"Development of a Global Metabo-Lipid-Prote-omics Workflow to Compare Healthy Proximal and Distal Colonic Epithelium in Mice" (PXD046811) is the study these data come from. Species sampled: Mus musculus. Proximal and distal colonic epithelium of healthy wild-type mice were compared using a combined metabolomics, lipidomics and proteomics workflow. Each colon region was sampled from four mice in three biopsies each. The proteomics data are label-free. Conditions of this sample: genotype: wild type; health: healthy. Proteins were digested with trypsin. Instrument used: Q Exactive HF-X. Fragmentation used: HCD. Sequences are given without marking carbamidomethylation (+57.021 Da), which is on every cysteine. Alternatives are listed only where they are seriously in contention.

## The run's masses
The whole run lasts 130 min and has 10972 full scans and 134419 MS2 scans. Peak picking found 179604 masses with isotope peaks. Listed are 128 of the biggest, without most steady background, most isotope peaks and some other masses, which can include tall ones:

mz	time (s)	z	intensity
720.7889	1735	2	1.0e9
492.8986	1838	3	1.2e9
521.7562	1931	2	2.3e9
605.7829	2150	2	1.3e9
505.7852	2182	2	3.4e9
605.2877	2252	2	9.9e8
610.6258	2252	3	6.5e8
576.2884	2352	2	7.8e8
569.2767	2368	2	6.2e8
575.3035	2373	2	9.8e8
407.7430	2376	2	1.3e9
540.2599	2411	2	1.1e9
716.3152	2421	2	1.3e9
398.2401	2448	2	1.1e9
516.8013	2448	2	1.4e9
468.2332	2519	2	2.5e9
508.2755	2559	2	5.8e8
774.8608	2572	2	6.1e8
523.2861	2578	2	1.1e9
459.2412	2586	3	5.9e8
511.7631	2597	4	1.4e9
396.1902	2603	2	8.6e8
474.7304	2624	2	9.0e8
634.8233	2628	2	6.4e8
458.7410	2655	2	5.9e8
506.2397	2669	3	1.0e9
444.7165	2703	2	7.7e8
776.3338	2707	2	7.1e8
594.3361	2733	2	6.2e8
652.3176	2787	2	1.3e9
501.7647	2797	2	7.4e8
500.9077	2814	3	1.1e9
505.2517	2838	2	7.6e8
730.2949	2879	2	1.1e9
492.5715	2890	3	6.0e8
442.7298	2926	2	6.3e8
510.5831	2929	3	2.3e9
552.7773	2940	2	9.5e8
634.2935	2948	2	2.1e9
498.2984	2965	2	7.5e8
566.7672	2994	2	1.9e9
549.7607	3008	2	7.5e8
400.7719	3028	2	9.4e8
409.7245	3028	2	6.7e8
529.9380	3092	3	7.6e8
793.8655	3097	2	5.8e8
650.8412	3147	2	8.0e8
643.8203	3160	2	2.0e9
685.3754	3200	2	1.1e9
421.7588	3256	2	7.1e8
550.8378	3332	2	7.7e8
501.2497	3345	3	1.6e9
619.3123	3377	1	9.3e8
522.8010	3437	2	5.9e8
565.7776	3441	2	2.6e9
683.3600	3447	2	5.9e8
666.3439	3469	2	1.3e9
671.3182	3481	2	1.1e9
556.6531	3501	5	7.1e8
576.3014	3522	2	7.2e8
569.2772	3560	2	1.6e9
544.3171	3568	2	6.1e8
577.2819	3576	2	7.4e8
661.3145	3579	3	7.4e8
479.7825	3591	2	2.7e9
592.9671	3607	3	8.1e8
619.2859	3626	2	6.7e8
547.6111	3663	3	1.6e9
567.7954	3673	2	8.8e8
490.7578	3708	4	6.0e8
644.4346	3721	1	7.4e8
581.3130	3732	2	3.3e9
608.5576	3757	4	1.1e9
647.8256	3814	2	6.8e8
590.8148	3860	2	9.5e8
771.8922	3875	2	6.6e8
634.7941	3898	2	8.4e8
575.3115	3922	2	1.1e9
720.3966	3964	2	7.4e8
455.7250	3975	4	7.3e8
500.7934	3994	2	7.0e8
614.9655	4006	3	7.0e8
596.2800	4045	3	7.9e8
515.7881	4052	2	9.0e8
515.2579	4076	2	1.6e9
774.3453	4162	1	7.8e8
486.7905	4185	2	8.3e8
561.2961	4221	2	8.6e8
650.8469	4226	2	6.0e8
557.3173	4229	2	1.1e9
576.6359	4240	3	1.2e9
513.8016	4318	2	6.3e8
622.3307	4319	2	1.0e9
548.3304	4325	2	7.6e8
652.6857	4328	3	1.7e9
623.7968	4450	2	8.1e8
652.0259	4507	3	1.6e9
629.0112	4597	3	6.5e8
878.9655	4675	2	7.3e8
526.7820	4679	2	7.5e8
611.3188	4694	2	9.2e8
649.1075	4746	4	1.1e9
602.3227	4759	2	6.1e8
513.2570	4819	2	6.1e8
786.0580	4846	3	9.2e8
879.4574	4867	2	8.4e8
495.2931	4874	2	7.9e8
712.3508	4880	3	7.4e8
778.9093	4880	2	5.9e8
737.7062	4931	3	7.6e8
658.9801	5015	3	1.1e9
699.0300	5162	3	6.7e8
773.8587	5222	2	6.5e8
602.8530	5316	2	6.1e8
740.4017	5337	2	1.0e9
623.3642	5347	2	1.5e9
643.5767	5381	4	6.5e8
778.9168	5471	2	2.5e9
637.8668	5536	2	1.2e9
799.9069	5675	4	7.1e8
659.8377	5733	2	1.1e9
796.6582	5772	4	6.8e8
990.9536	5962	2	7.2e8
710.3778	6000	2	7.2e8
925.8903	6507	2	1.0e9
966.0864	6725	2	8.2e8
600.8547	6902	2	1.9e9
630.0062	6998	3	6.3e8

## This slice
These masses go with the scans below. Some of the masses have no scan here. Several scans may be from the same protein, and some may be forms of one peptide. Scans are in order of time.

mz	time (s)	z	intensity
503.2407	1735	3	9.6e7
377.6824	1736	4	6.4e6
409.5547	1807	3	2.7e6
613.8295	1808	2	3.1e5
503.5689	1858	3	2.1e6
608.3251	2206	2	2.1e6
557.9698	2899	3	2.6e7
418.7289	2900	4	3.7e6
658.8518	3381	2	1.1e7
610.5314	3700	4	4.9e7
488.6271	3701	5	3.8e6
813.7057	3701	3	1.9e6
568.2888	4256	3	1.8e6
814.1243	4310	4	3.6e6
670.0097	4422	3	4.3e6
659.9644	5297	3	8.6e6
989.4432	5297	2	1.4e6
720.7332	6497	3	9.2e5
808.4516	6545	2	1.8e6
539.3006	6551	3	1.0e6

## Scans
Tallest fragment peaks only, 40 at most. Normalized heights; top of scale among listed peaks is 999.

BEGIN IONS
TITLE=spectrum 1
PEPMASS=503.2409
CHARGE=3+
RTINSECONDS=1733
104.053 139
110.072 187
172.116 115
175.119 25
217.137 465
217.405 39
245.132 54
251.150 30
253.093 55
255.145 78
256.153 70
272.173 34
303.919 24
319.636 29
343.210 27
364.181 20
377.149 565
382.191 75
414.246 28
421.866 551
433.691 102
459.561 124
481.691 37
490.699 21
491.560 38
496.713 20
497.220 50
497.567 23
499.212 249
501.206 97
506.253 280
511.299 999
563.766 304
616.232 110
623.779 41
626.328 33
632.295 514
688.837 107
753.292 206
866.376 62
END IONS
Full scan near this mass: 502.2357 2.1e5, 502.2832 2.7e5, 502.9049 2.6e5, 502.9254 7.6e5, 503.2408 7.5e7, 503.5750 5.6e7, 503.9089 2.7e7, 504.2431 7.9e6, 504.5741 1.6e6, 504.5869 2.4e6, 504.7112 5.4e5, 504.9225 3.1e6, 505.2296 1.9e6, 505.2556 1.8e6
Fragment matches: 175.12 = y1 +R | 272.17 = y2 +P | 343.21 = y3 +A | 414.25 = y4 +A | 511.30 = y5 +P | 256.15 = y5²⁺ | 626.33 = y6 +D | 506.25 = y9²⁺ +NRD | 563.77 = y10²⁺ +D | 632.30 = y11²⁺ +H | 421.87 = y11³⁺ | 688.84 = y12²⁺ +L | 459.56 = y12³⁺ | 245.13 = b2 +ML | 382.19 = b3 +H | 497.22 = b4 +D | 499.21 = b8²⁺ | 255.15 = y2-NH3 | 623.78 = y11-NH3²⁺ | 364.18 = b3-H2O | 490.70 = b8-NH3²⁺ | 217.14 = a2 | 497.57 = precursor-NH3³⁺ | 251.15 = int(LH) | 253.09 = int(HD) | 501.21 = int(DNRD) | 104.05 = Imm-M | 110.07 = Imm-H
Ranking:
* MLHDNRDDPAAPR [very high, 99%]
Source protein: PDZ and LIM domain protein 3 (Pdlim3, O70209)

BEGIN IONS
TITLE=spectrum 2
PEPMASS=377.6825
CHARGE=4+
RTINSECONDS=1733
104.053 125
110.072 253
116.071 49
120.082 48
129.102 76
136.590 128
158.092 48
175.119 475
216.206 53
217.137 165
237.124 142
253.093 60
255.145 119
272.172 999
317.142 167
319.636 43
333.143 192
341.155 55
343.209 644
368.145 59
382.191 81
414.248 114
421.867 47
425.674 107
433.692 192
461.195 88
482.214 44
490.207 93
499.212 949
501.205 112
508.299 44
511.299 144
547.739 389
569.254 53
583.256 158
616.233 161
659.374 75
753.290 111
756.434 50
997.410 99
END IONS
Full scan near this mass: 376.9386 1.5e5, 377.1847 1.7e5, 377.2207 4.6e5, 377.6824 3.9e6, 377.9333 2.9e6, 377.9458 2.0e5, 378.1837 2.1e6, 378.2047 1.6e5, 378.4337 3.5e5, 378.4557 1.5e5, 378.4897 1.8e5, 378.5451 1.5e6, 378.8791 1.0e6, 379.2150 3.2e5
The same neutral mass as scan 1, at another charge and at about the same time. Shared peaks include scan 1's b3, b8²⁺, y1, y2, y3, y4, y5 and y11³⁺.
Fragment matches: 175.12 = y1 +R | 272.17 = y2 +P | 136.59 = y2²⁺ | 343.21 = y3 +A | 414.25 = y4 +A | 511.30 = y5 +P | 421.87 = y11³⁺ | 382.19 = b3 +MLH | 997.41 = b8 | 499.21 = b8²⁺ | 333.14 = b8³⁺ | 547.74 = b9²⁺ +P | 583.26 = b10²⁺ +A | 158.09 = y1-NH3 | 255.15 = y2-NH3 | 490.21 = b8-H2O²⁺ | 217.14 = a2 | 253.09 = int(HD) | 501.21 = int(DNRD) | 104.05 = Imm-M | 110.07 = Imm-H
Ranking:
* MLHDNRDDPAAPR [very high, 99%]
Source protein: PDZ and LIM domain protein 3 (Pdlim3, O70209)

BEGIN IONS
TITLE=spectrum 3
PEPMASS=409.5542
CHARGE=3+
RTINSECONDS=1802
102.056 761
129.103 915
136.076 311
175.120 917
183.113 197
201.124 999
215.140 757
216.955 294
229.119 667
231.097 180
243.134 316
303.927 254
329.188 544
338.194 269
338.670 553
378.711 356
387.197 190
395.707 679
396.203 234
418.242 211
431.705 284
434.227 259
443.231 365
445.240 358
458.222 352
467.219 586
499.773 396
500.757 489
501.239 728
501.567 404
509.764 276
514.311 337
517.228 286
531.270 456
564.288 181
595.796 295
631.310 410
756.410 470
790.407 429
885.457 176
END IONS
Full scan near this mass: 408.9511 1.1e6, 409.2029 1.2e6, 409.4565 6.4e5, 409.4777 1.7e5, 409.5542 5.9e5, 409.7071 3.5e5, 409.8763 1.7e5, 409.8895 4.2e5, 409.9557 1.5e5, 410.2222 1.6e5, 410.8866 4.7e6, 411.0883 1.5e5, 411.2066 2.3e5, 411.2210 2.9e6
Fragment matches: 175.12 = y1 +R | 514.31 = y5 | 756.41 = y8 +GGQ | 378.71 = y8²⁺ | 885.46 = y9 +E | 443.23 = y9²⁺ | 499.77 = y10²⁺ +L | 229.12 = b2 +VE | 434.23 = y9-H2O²⁺ | 201.12 = a2 | 102.06 = Imm-E
Ranking:
* VELEGGQGPGKR [very high, 99%]
Source protein: Integrin alpha-7 (Itga7, Q61738)

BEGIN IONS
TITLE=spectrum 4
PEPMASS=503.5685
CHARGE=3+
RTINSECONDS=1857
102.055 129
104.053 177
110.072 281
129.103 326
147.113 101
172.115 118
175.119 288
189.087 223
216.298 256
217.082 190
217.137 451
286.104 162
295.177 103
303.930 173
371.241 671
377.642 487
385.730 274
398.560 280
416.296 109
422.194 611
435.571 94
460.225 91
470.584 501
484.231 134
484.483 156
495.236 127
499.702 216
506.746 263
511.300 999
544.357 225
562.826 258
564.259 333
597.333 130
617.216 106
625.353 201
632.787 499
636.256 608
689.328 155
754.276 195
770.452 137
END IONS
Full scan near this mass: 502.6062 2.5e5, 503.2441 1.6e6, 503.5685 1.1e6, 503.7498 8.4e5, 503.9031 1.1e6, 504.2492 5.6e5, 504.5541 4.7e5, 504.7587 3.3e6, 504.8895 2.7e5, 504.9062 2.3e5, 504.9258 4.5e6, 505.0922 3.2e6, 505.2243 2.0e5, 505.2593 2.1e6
Relative to scan 2, this peptide measures about 0.98 Da heavier. Recurring here: scan 2's y1 and y5. Shifted by that mass, divided by the ion's charge: that scan's b8²⁺ to 499.70, y11³⁺ to 422.19.
Fragment matches: 175.12 = y1 +R | 511.30 = y5 | 506.75 = y9²⁺ | 564.26 = y10²⁺ +D | 632.79 = y11²⁺ +H | 422.19 = y11³⁺ | 689.33 = y12²⁺ +L | 499.70 = b8²⁺ | 217.14 = a2 | 104.05 = Imm-M | 110.07 = Imm-H
Ranking:
* MLHDN(+0.98)RDDPAAPR [high, 95%]
Source protein: PDZ and LIM domain protein 3 (Pdlim3, O70209)

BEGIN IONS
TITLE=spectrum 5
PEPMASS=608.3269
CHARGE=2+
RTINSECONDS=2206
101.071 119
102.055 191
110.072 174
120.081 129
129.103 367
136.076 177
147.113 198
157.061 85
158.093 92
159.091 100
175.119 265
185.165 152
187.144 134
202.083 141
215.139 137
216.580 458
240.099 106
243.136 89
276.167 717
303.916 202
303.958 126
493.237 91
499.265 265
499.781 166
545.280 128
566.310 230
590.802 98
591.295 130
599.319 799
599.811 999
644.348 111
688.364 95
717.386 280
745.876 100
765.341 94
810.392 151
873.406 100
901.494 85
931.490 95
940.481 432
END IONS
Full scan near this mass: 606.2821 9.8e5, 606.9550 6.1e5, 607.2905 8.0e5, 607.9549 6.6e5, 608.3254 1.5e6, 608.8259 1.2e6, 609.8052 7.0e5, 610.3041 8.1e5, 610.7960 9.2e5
Fragment matches: 175.12 = y1 +R | 276.17 = y2 +T | 717.39 = y6 | 931.49 = y8 +VD | 499.27 = b4 | 940.48 = b8 | 158.09 = y1-NH3 | 101.07 = a1 | 599.32 = precursor-H2O²⁺ | 599.81 = precursor-NH3²⁺ | 215.14 = int(LE-CO) | 243.14 = int(LE) | 102.06 = Imm-E
Ranking:
* QRVDQALETR [high, 90%]
Source protein: Integrin alpha-7 (Itga7, Q61738)

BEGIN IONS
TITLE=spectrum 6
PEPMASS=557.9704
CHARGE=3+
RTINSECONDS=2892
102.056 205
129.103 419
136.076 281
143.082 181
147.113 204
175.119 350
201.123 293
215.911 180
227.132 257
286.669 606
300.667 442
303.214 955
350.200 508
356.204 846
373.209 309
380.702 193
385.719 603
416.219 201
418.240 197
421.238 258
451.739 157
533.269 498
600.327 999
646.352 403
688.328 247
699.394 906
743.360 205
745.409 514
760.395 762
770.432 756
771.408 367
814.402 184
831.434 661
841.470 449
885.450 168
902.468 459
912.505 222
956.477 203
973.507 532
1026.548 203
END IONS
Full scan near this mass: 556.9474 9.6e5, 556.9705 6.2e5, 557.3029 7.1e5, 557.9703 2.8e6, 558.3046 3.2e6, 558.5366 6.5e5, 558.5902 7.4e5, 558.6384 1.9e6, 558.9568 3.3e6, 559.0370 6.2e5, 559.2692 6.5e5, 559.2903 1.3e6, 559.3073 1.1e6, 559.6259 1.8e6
Fragment matches: 175.12 = y1 +R | 303.21 = y2 +K | 418.24 = y3 +D | 533.27 = y4 +D | 646.35 = y5 +I | 760.40 = y6 +N | 380.70 = y6²⁺ | 831.43 = y7 +A | 416.22 = y7²⁺ | 902.47 = y8 +A | 451.74 = y8²⁺ | 973.51 = y9 +A | 356.20 = b3 +RAQ | 227.13 = b4²⁺ +P | 600.33 = b5 +F | 300.67 = b5²⁺ | 699.39 = b6 +V | 350.20 = b6²⁺ | 770.43 = b7 +A | 385.72 = b7²⁺ | 841.47 = b8 +A | 421.24 = b8²⁺ | 912.51 = b9 +A | 1026.55 = b10 +N | 814.40 = y7-NH3 | 885.45 = y8-NH3 | 956.48 = y9-NH3 | 143.08 = int(AA)
Ranking:
* RAQPFVAAANIDDKR [very high, 99%]
Source protein: PDZ and LIM domain protein 3 (Pdlim3, O70209)

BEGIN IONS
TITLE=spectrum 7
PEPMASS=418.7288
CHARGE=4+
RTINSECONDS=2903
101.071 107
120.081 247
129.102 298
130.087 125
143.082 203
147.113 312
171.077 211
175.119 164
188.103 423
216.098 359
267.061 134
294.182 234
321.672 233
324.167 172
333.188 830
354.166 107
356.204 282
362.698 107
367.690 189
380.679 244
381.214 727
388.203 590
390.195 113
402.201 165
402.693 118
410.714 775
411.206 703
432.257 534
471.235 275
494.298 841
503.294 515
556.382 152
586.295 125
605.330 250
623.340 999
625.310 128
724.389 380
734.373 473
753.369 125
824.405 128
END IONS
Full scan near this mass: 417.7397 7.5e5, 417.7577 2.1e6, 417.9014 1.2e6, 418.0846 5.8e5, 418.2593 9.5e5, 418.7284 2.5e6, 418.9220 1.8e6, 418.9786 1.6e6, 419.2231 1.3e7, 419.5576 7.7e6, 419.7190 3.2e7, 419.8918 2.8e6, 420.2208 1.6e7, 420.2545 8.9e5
Fragment matches: 175.12 = y1 +R | 356.20 = b3 +RAQ | 101.07 = Imm-Q | 120.08 = Imm-F
Ranking:
* RAQPFVAAANIDDKR [low, 45%]
* VPAFLDLFM(+15.99)QSLFK [very low, 20%]
Source protein: PDZ and LIM domain protein 3 (Pdlim3, O70209), if the peptide is right
Further peaks fit a co-eluting peptide: SVHFPGQAVGTR, charge 3, m/z 419.22; its peaks: 324.17 = b3 | 333.19 = y3 | 432.26 = y4 | 471.24 = b4 | 503.29 = y5 | 625.31 = b6 | 753.37 = b7 | 824.41 = b8

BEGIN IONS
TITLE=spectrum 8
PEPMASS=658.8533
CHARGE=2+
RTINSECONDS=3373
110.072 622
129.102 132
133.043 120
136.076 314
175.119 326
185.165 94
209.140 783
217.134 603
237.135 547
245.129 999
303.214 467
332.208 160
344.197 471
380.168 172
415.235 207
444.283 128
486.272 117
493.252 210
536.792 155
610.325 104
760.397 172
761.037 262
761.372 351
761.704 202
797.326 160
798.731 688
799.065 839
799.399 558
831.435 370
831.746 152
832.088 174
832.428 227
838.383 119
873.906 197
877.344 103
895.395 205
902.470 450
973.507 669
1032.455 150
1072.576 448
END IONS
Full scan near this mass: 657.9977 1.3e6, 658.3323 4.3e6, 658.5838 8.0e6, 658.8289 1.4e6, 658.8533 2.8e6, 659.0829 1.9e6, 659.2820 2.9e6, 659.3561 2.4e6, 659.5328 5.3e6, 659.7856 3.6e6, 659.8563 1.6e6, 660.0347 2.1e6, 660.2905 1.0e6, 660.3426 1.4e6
Compared with scan 6, the neutral mass is about 355.20 Da lighter. Shared peaks include scan 6's y1, y2, y6, y7, y8 and y9. Moved by the same mass: scan 6's b5 to 245.13 (b2 here), b6 to 344.20 (b3 here), b7 to 415.24 (b4 here), b8 to 486.27 (b5 here).
Fragment matches: 175.12 = y1 +R | 303.21 = y2 +K | 760.40 = y6 | 831.44 = y7 +A | 902.47 = y8 +A | 973.51 = y9 +A | 1072.58 = y10 +V | 536.79 = y10²⁺ | 610.33 = y11²⁺ +F | 245.13 = b2 +PF | 344.20 = b3 +V | 415.24 = b4 +A | 486.27 = b5 +A | 217.13 = a2
Ranking:
* PFVAAANIDDKR [very high, 99%]
Source protein: PDZ and LIM domain protein 3 (Pdlim3, O70209)

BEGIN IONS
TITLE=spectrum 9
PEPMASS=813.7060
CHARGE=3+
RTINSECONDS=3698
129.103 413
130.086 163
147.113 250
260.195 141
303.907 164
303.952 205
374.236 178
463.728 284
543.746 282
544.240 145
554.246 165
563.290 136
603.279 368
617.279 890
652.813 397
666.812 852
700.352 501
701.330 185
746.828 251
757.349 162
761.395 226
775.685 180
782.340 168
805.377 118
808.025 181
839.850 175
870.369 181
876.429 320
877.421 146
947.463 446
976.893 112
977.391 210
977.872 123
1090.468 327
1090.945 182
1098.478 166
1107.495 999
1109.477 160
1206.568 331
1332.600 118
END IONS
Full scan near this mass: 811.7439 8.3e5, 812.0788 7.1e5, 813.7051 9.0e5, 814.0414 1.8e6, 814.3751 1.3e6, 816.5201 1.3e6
Fragment matches: 147.11 = y1 +K | 260.20 = y2 +L | 374.24 = y3 +N | 761.40 = y6 +CNL | 876.43 = y7 +D | 947.46 = y8 +A | 1107.50 = y9 +C | 554.25 = y9²⁺ | 1206.57 = y10 +V | 870.37 = y14²⁺ | 1098.48 = y17²⁺ +YRH | 563.29 = b4 | 700.35 = b5 +H | 463.73 = b7²⁺ +PE | 543.75 = b8²⁺ +C | 617.28 = b9²⁺ +F | 1332.60 = b10 +V | 666.81 = b10²⁺ | 746.83 = b11²⁺ +C | 782.34 = b12²⁺ +A | 839.85 = b13²⁺ +D | 976.89 = b15²⁺ +CN | 1090.47 = b17²⁺ +LN | 129.10 = y1-H2O | 130.09 = y1-NH3 | 808.03 = precursor-NH3³⁺ | 977.39 = b15²⁺ isotope
Ranking:
* DKYRHPECFVCADCNLNLK [very high, 99%]
Source protein: PDZ and LIM domain protein 3 (Pdlim3, O70209)

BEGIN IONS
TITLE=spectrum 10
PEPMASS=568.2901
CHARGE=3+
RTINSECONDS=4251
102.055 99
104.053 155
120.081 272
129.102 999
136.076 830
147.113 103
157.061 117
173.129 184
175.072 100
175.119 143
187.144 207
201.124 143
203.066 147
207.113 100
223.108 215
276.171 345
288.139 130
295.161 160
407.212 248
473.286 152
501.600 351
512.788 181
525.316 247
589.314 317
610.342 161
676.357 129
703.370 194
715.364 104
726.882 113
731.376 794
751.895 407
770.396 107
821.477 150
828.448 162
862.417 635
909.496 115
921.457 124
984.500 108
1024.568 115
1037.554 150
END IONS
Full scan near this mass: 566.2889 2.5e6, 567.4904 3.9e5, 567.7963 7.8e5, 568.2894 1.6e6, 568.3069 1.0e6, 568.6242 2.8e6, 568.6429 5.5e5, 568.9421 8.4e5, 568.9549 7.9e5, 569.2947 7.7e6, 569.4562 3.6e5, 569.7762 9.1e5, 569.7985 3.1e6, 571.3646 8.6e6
Fragment matches: 175.12 = y1 +R | 473.29 = y4 +GQL | 610.34 = y5 +H | 909.50 = y8 +DAL | 1037.55 = y9 +Q | 676.36 = y12²⁺ +SNI | 726.88 = y13²⁺ +T | 770.40 = y14²⁺ +S | 223.11 = a2 | 136.08 = Imm-Y
Ranking:
* YSTSNIQDALHGQLR [very high, 98%]
Source protein: PDZ and LIM domain protein 3 (Pdlim3, O70209)

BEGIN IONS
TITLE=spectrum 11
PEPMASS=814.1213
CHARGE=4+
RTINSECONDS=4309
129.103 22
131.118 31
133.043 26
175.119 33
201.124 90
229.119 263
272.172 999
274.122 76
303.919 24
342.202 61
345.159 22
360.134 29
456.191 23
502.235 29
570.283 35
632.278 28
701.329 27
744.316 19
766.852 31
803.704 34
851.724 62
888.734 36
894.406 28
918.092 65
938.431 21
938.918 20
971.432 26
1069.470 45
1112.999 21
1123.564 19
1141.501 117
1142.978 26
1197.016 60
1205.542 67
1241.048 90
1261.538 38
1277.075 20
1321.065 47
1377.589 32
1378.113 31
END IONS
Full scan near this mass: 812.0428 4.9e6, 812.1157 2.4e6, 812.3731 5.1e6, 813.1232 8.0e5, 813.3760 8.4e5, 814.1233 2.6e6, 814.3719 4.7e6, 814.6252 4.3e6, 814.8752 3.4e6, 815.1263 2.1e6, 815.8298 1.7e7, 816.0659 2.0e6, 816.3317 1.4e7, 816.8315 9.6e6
Fragment matches: 175.12 = y1 +R | 272.17 = y2 +P | 766.85 = y14²⁺ | 803.70 = y22³⁺ | 1277.08 = y24²⁺ +GS | 851.72 = y24³⁺ | 894.41 = y25³⁺ +Q | 918.09 = y26³⁺ +A | 971.43 = y27³⁺ +C | 229.12 = b2 +VE | 342.20 = b3 +L | 502.24 = b4 +C | 701.33 = b6 +AQ | 938.43 = b18²⁺ | 201.12 = a2 | 274.12 = int(LC) | 345.16 = int(LCA) | 360.13 = int(CAQ) | 133.04 = Imm-C(cam)
Ranking:
* VELCAQGSPDLAHLDDGPYEAGGEKEQDPR [high, 90%]
Source protein: Integrin alpha-7 (Itga7, Q61738)

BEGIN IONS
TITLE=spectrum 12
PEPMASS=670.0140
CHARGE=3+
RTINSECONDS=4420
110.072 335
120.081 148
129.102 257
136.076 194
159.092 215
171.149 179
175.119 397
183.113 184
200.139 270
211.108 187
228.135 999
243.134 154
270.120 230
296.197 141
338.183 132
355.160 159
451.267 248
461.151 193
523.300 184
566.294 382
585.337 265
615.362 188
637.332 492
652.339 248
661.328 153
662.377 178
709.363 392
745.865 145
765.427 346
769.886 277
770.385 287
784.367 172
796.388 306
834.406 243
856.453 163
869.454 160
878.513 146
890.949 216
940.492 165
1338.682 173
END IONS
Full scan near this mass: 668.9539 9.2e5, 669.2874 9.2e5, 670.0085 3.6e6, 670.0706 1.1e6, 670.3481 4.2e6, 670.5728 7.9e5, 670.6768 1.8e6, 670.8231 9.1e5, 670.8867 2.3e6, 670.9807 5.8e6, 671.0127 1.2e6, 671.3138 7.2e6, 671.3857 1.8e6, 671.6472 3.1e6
Fragment matches: 270.12 = y2 +HN | 709.36 = y7 | 1338.68 = y12 | 769.89 = y14²⁺ +AE | 834.41 = y15²⁺ +E | 890.95 = y16²⁺ +L | 228.14 = b2 +IN | 661.33 = y12-NH3²⁺ | 211.11 = b2-NH3 | 200.14 = a2 | 355.16 = int(EPQ) | 110.07 = Imm-H | 120.08 = Imm-F | 770.39 = y14²⁺ isotope
Ranking:
* INLEAEPQEFKPIGTAHN [high, 90%]
Source protein: PDZ and LIM domain protein 3 (Pdlim3, O70209)

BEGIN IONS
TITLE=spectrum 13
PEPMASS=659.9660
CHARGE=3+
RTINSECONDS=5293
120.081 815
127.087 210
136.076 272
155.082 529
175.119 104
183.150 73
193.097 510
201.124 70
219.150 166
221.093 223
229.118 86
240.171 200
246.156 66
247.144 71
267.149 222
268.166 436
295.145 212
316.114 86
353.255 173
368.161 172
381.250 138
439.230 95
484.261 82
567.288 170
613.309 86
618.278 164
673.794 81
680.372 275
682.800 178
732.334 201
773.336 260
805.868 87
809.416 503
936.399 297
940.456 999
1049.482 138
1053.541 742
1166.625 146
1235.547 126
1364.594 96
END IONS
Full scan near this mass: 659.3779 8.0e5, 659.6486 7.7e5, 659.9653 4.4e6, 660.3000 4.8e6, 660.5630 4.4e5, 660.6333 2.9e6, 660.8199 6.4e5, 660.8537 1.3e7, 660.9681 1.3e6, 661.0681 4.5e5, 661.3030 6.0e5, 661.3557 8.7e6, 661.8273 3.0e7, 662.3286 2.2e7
Fragment matches: 175.12 = y1 +R | 246.16 = y2 +A | 484.26 = y4 +TH | 613.31 = y5 +E | 773.34 = y6 +C | 936.40 = y7 +Y | 1049.48 = y8 +L | 1235.55 = y10 +GE | 618.28 = y10²⁺ | 1364.59 = y11 +E | 682.80 = y11²⁺ | 732.33 = y12²⁺ +V | 805.87 = y13²⁺ +F | 221.09 = b2 +GY | 368.16 = b3 +F | 673.79 = y11-H2O²⁺ | 193.10 = a2 | 201.12 = int(VE-CO) | 219.15 = int(FV-CO) | 229.12 = int(VE) | 247.14 = int(FV) | 267.15 = int(FF-CO) | 295.15 = int(FF) | 316.11 = int(EGE) | 120.08 = Imm-F | 136.08 = Imm-Y
Ranking:
* GYFFVEGELYCETHAR [very high, 99%]
Source protein: PDZ and LIM domain protein 3 (Pdlim3, O70209)
Further peaks fit a co-eluting peptide: GPILMELQTYR, charge 2, m/z 660.85; its peaks: 155.08 = b2 | 268.17 = b3 | 381.25 = b4 | 439.23 = y3 | 567.29 = y4 | 680.37 = y5 | 809.42 = y6 | 940.46 = y7 | 1053.54 = y8 | 1166.63 = y9

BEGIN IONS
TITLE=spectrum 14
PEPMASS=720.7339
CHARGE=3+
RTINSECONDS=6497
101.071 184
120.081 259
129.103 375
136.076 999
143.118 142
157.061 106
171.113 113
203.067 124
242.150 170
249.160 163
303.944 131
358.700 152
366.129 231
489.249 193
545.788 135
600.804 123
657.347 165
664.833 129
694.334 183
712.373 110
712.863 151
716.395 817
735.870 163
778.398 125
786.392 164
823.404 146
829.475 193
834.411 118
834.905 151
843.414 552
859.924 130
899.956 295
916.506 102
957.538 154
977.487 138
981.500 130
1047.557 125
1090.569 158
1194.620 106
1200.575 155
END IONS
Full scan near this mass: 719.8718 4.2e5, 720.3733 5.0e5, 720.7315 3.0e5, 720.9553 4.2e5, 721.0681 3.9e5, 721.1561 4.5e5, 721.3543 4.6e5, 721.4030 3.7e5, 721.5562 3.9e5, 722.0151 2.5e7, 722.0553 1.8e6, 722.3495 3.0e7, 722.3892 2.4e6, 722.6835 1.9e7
Fragment matches: 716.40 = y7 | 358.70 = y7²⁺ | 829.48 = y8 +L | 957.54 = y9 +Q | 977.49 = b8 | 489.25 = b8²⁺ | 1090.57 = b9 +L | 545.79 = b9²⁺ | 129.10 = y1-H2O | 657.35 = b11-H2O²⁺ | 101.07 = a1
Ranking:
* QQPHLLEMLIQLPANSVTK [high, 90%]
Source protein: GPI-anchor transamidase component PIGT (Pigt, Q8BXQ2)

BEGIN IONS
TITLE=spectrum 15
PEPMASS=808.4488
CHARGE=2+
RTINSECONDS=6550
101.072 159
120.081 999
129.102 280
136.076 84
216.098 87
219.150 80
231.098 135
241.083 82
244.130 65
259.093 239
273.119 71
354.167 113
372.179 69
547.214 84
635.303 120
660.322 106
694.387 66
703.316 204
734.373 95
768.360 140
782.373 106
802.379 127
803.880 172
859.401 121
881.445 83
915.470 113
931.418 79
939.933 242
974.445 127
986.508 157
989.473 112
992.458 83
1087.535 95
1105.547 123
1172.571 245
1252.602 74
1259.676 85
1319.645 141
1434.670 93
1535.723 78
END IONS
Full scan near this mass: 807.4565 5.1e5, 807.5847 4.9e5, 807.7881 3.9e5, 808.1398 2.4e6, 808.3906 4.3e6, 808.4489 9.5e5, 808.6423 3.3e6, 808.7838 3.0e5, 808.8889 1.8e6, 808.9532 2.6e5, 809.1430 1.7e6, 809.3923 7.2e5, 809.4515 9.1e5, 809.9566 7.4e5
Fragment matches: 1259.68 = y10 | 694.39 = y11²⁺ +K | 354.17 = int(EEL-H2O) | 372.18 = int(EEL) | 120.08 = Imm-F
Ranking:
* DIKAEELFLWVPR [low, 60%]
Source protein: Actin-histidine N-methyltransferase (Setd3, Q91WC0), if the peptide is right

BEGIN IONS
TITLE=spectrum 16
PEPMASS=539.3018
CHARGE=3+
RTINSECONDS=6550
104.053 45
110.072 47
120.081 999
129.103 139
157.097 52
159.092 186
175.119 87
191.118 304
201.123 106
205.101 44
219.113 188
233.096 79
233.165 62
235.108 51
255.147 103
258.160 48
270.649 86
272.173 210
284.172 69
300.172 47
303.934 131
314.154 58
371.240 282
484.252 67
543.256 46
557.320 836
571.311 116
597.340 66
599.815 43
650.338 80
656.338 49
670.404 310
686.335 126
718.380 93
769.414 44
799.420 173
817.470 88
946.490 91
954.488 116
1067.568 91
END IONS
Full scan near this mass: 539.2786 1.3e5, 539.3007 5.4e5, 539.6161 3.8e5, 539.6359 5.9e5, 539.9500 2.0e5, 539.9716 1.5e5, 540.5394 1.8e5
Fragment matches: 175.12 = y1 +R | 272.17 = y2 +P | 371.24 = y3 +V | 557.32 = y4 +W | 670.40 = y5 +L | 817.47 = y6 +F | 686.34 = b6 | 799.42 = b7 +L | 946.49 = b8 +F | 255.15 = y2-NH3 | 270.65 = y4-NH3²⁺ | 201.12 = a2 | 300.17 = int(LW) | 120.08 = Imm-F | 159.09 = Imm-W
Ranking:
* DIKAEELFLWVPR [very high, 99%]
Source protein: Actin-histidine N-methyltransferase (Setd3, Q91WC0)
Further peaks fit a co-eluting peptide: AFVTMLDELLAEHK, charge 3, m/z 539.62; its peaks: 219.11 = b2 | 284.17 = y2 | 484.25 = y4 | 597.34 = y5 | 954.49 = y8 | 1067.57 = y9

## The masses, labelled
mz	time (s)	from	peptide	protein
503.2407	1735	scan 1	MLHDNRDDPAAPR	Pdlim3
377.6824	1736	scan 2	MLHDNRDDPAAPR	Pdlim3
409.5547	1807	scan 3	VELEGGQGPGKR	Itga7
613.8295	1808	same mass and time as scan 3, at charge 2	VELEGGQGPGKR	Itga7
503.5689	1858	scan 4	MLHDN(+0.98)RDDPAAPR	Pdlim3
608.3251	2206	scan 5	QRVDQALETR	Itga7
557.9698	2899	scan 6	RAQPFVAAANIDDKR	Pdlim3
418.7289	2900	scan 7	RAQPFVAAANIDDKR (only a guess)	Pdlim3, if the peptide is right
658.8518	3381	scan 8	PFVAAANIDDKR	Pdlim3
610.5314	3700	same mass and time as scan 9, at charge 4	DKYRHPECFVCADCNLNLK	Pdlim3
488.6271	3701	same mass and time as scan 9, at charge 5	DKYRHPECFVCADCNLNLK	Pdlim3
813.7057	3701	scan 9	DKYRHPECFVCADCNLNLK	Pdlim3
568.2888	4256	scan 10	YSTSNIQDALHGQLR	Pdlim3
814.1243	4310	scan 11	VELCAQGSPDLAHLDDGPYEAGGEKEQDPR	Itga7
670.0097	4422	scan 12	INLEAEPQEFKPIGTAHN	Pdlim3
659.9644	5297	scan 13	GYFFVEGELYCETHAR	Pdlim3
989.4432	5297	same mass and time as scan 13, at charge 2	GYFFVEGELYCETHAR	Pdlim3
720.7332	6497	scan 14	QQPHLLEMLIQLPANSVTK	Pigt
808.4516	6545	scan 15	DIKAEELFLWVPR (uncertain)	Setd3, if the peptide is right
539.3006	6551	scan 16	DIKAEELFLWVPR	Setd3

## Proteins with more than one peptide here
- Scans 1, 2, 4, 6, 8, 9, 10, 12 and 13: 7 peptides of PDZ and LIM domain protein 3 (Pdlim3, O70209). These scans cover residues 103-120, 122-136, 150-164, 188-200, 262-280 and 283-298 of its 316 residues. Scan 7 may belong here too.
- Scans 3, 5 and 11: 3 peptides of Integrin alpha-7 (Itga7, Q61738). These scans cover residues 148-157, 228-257 and 925-936 of its 1179 residues.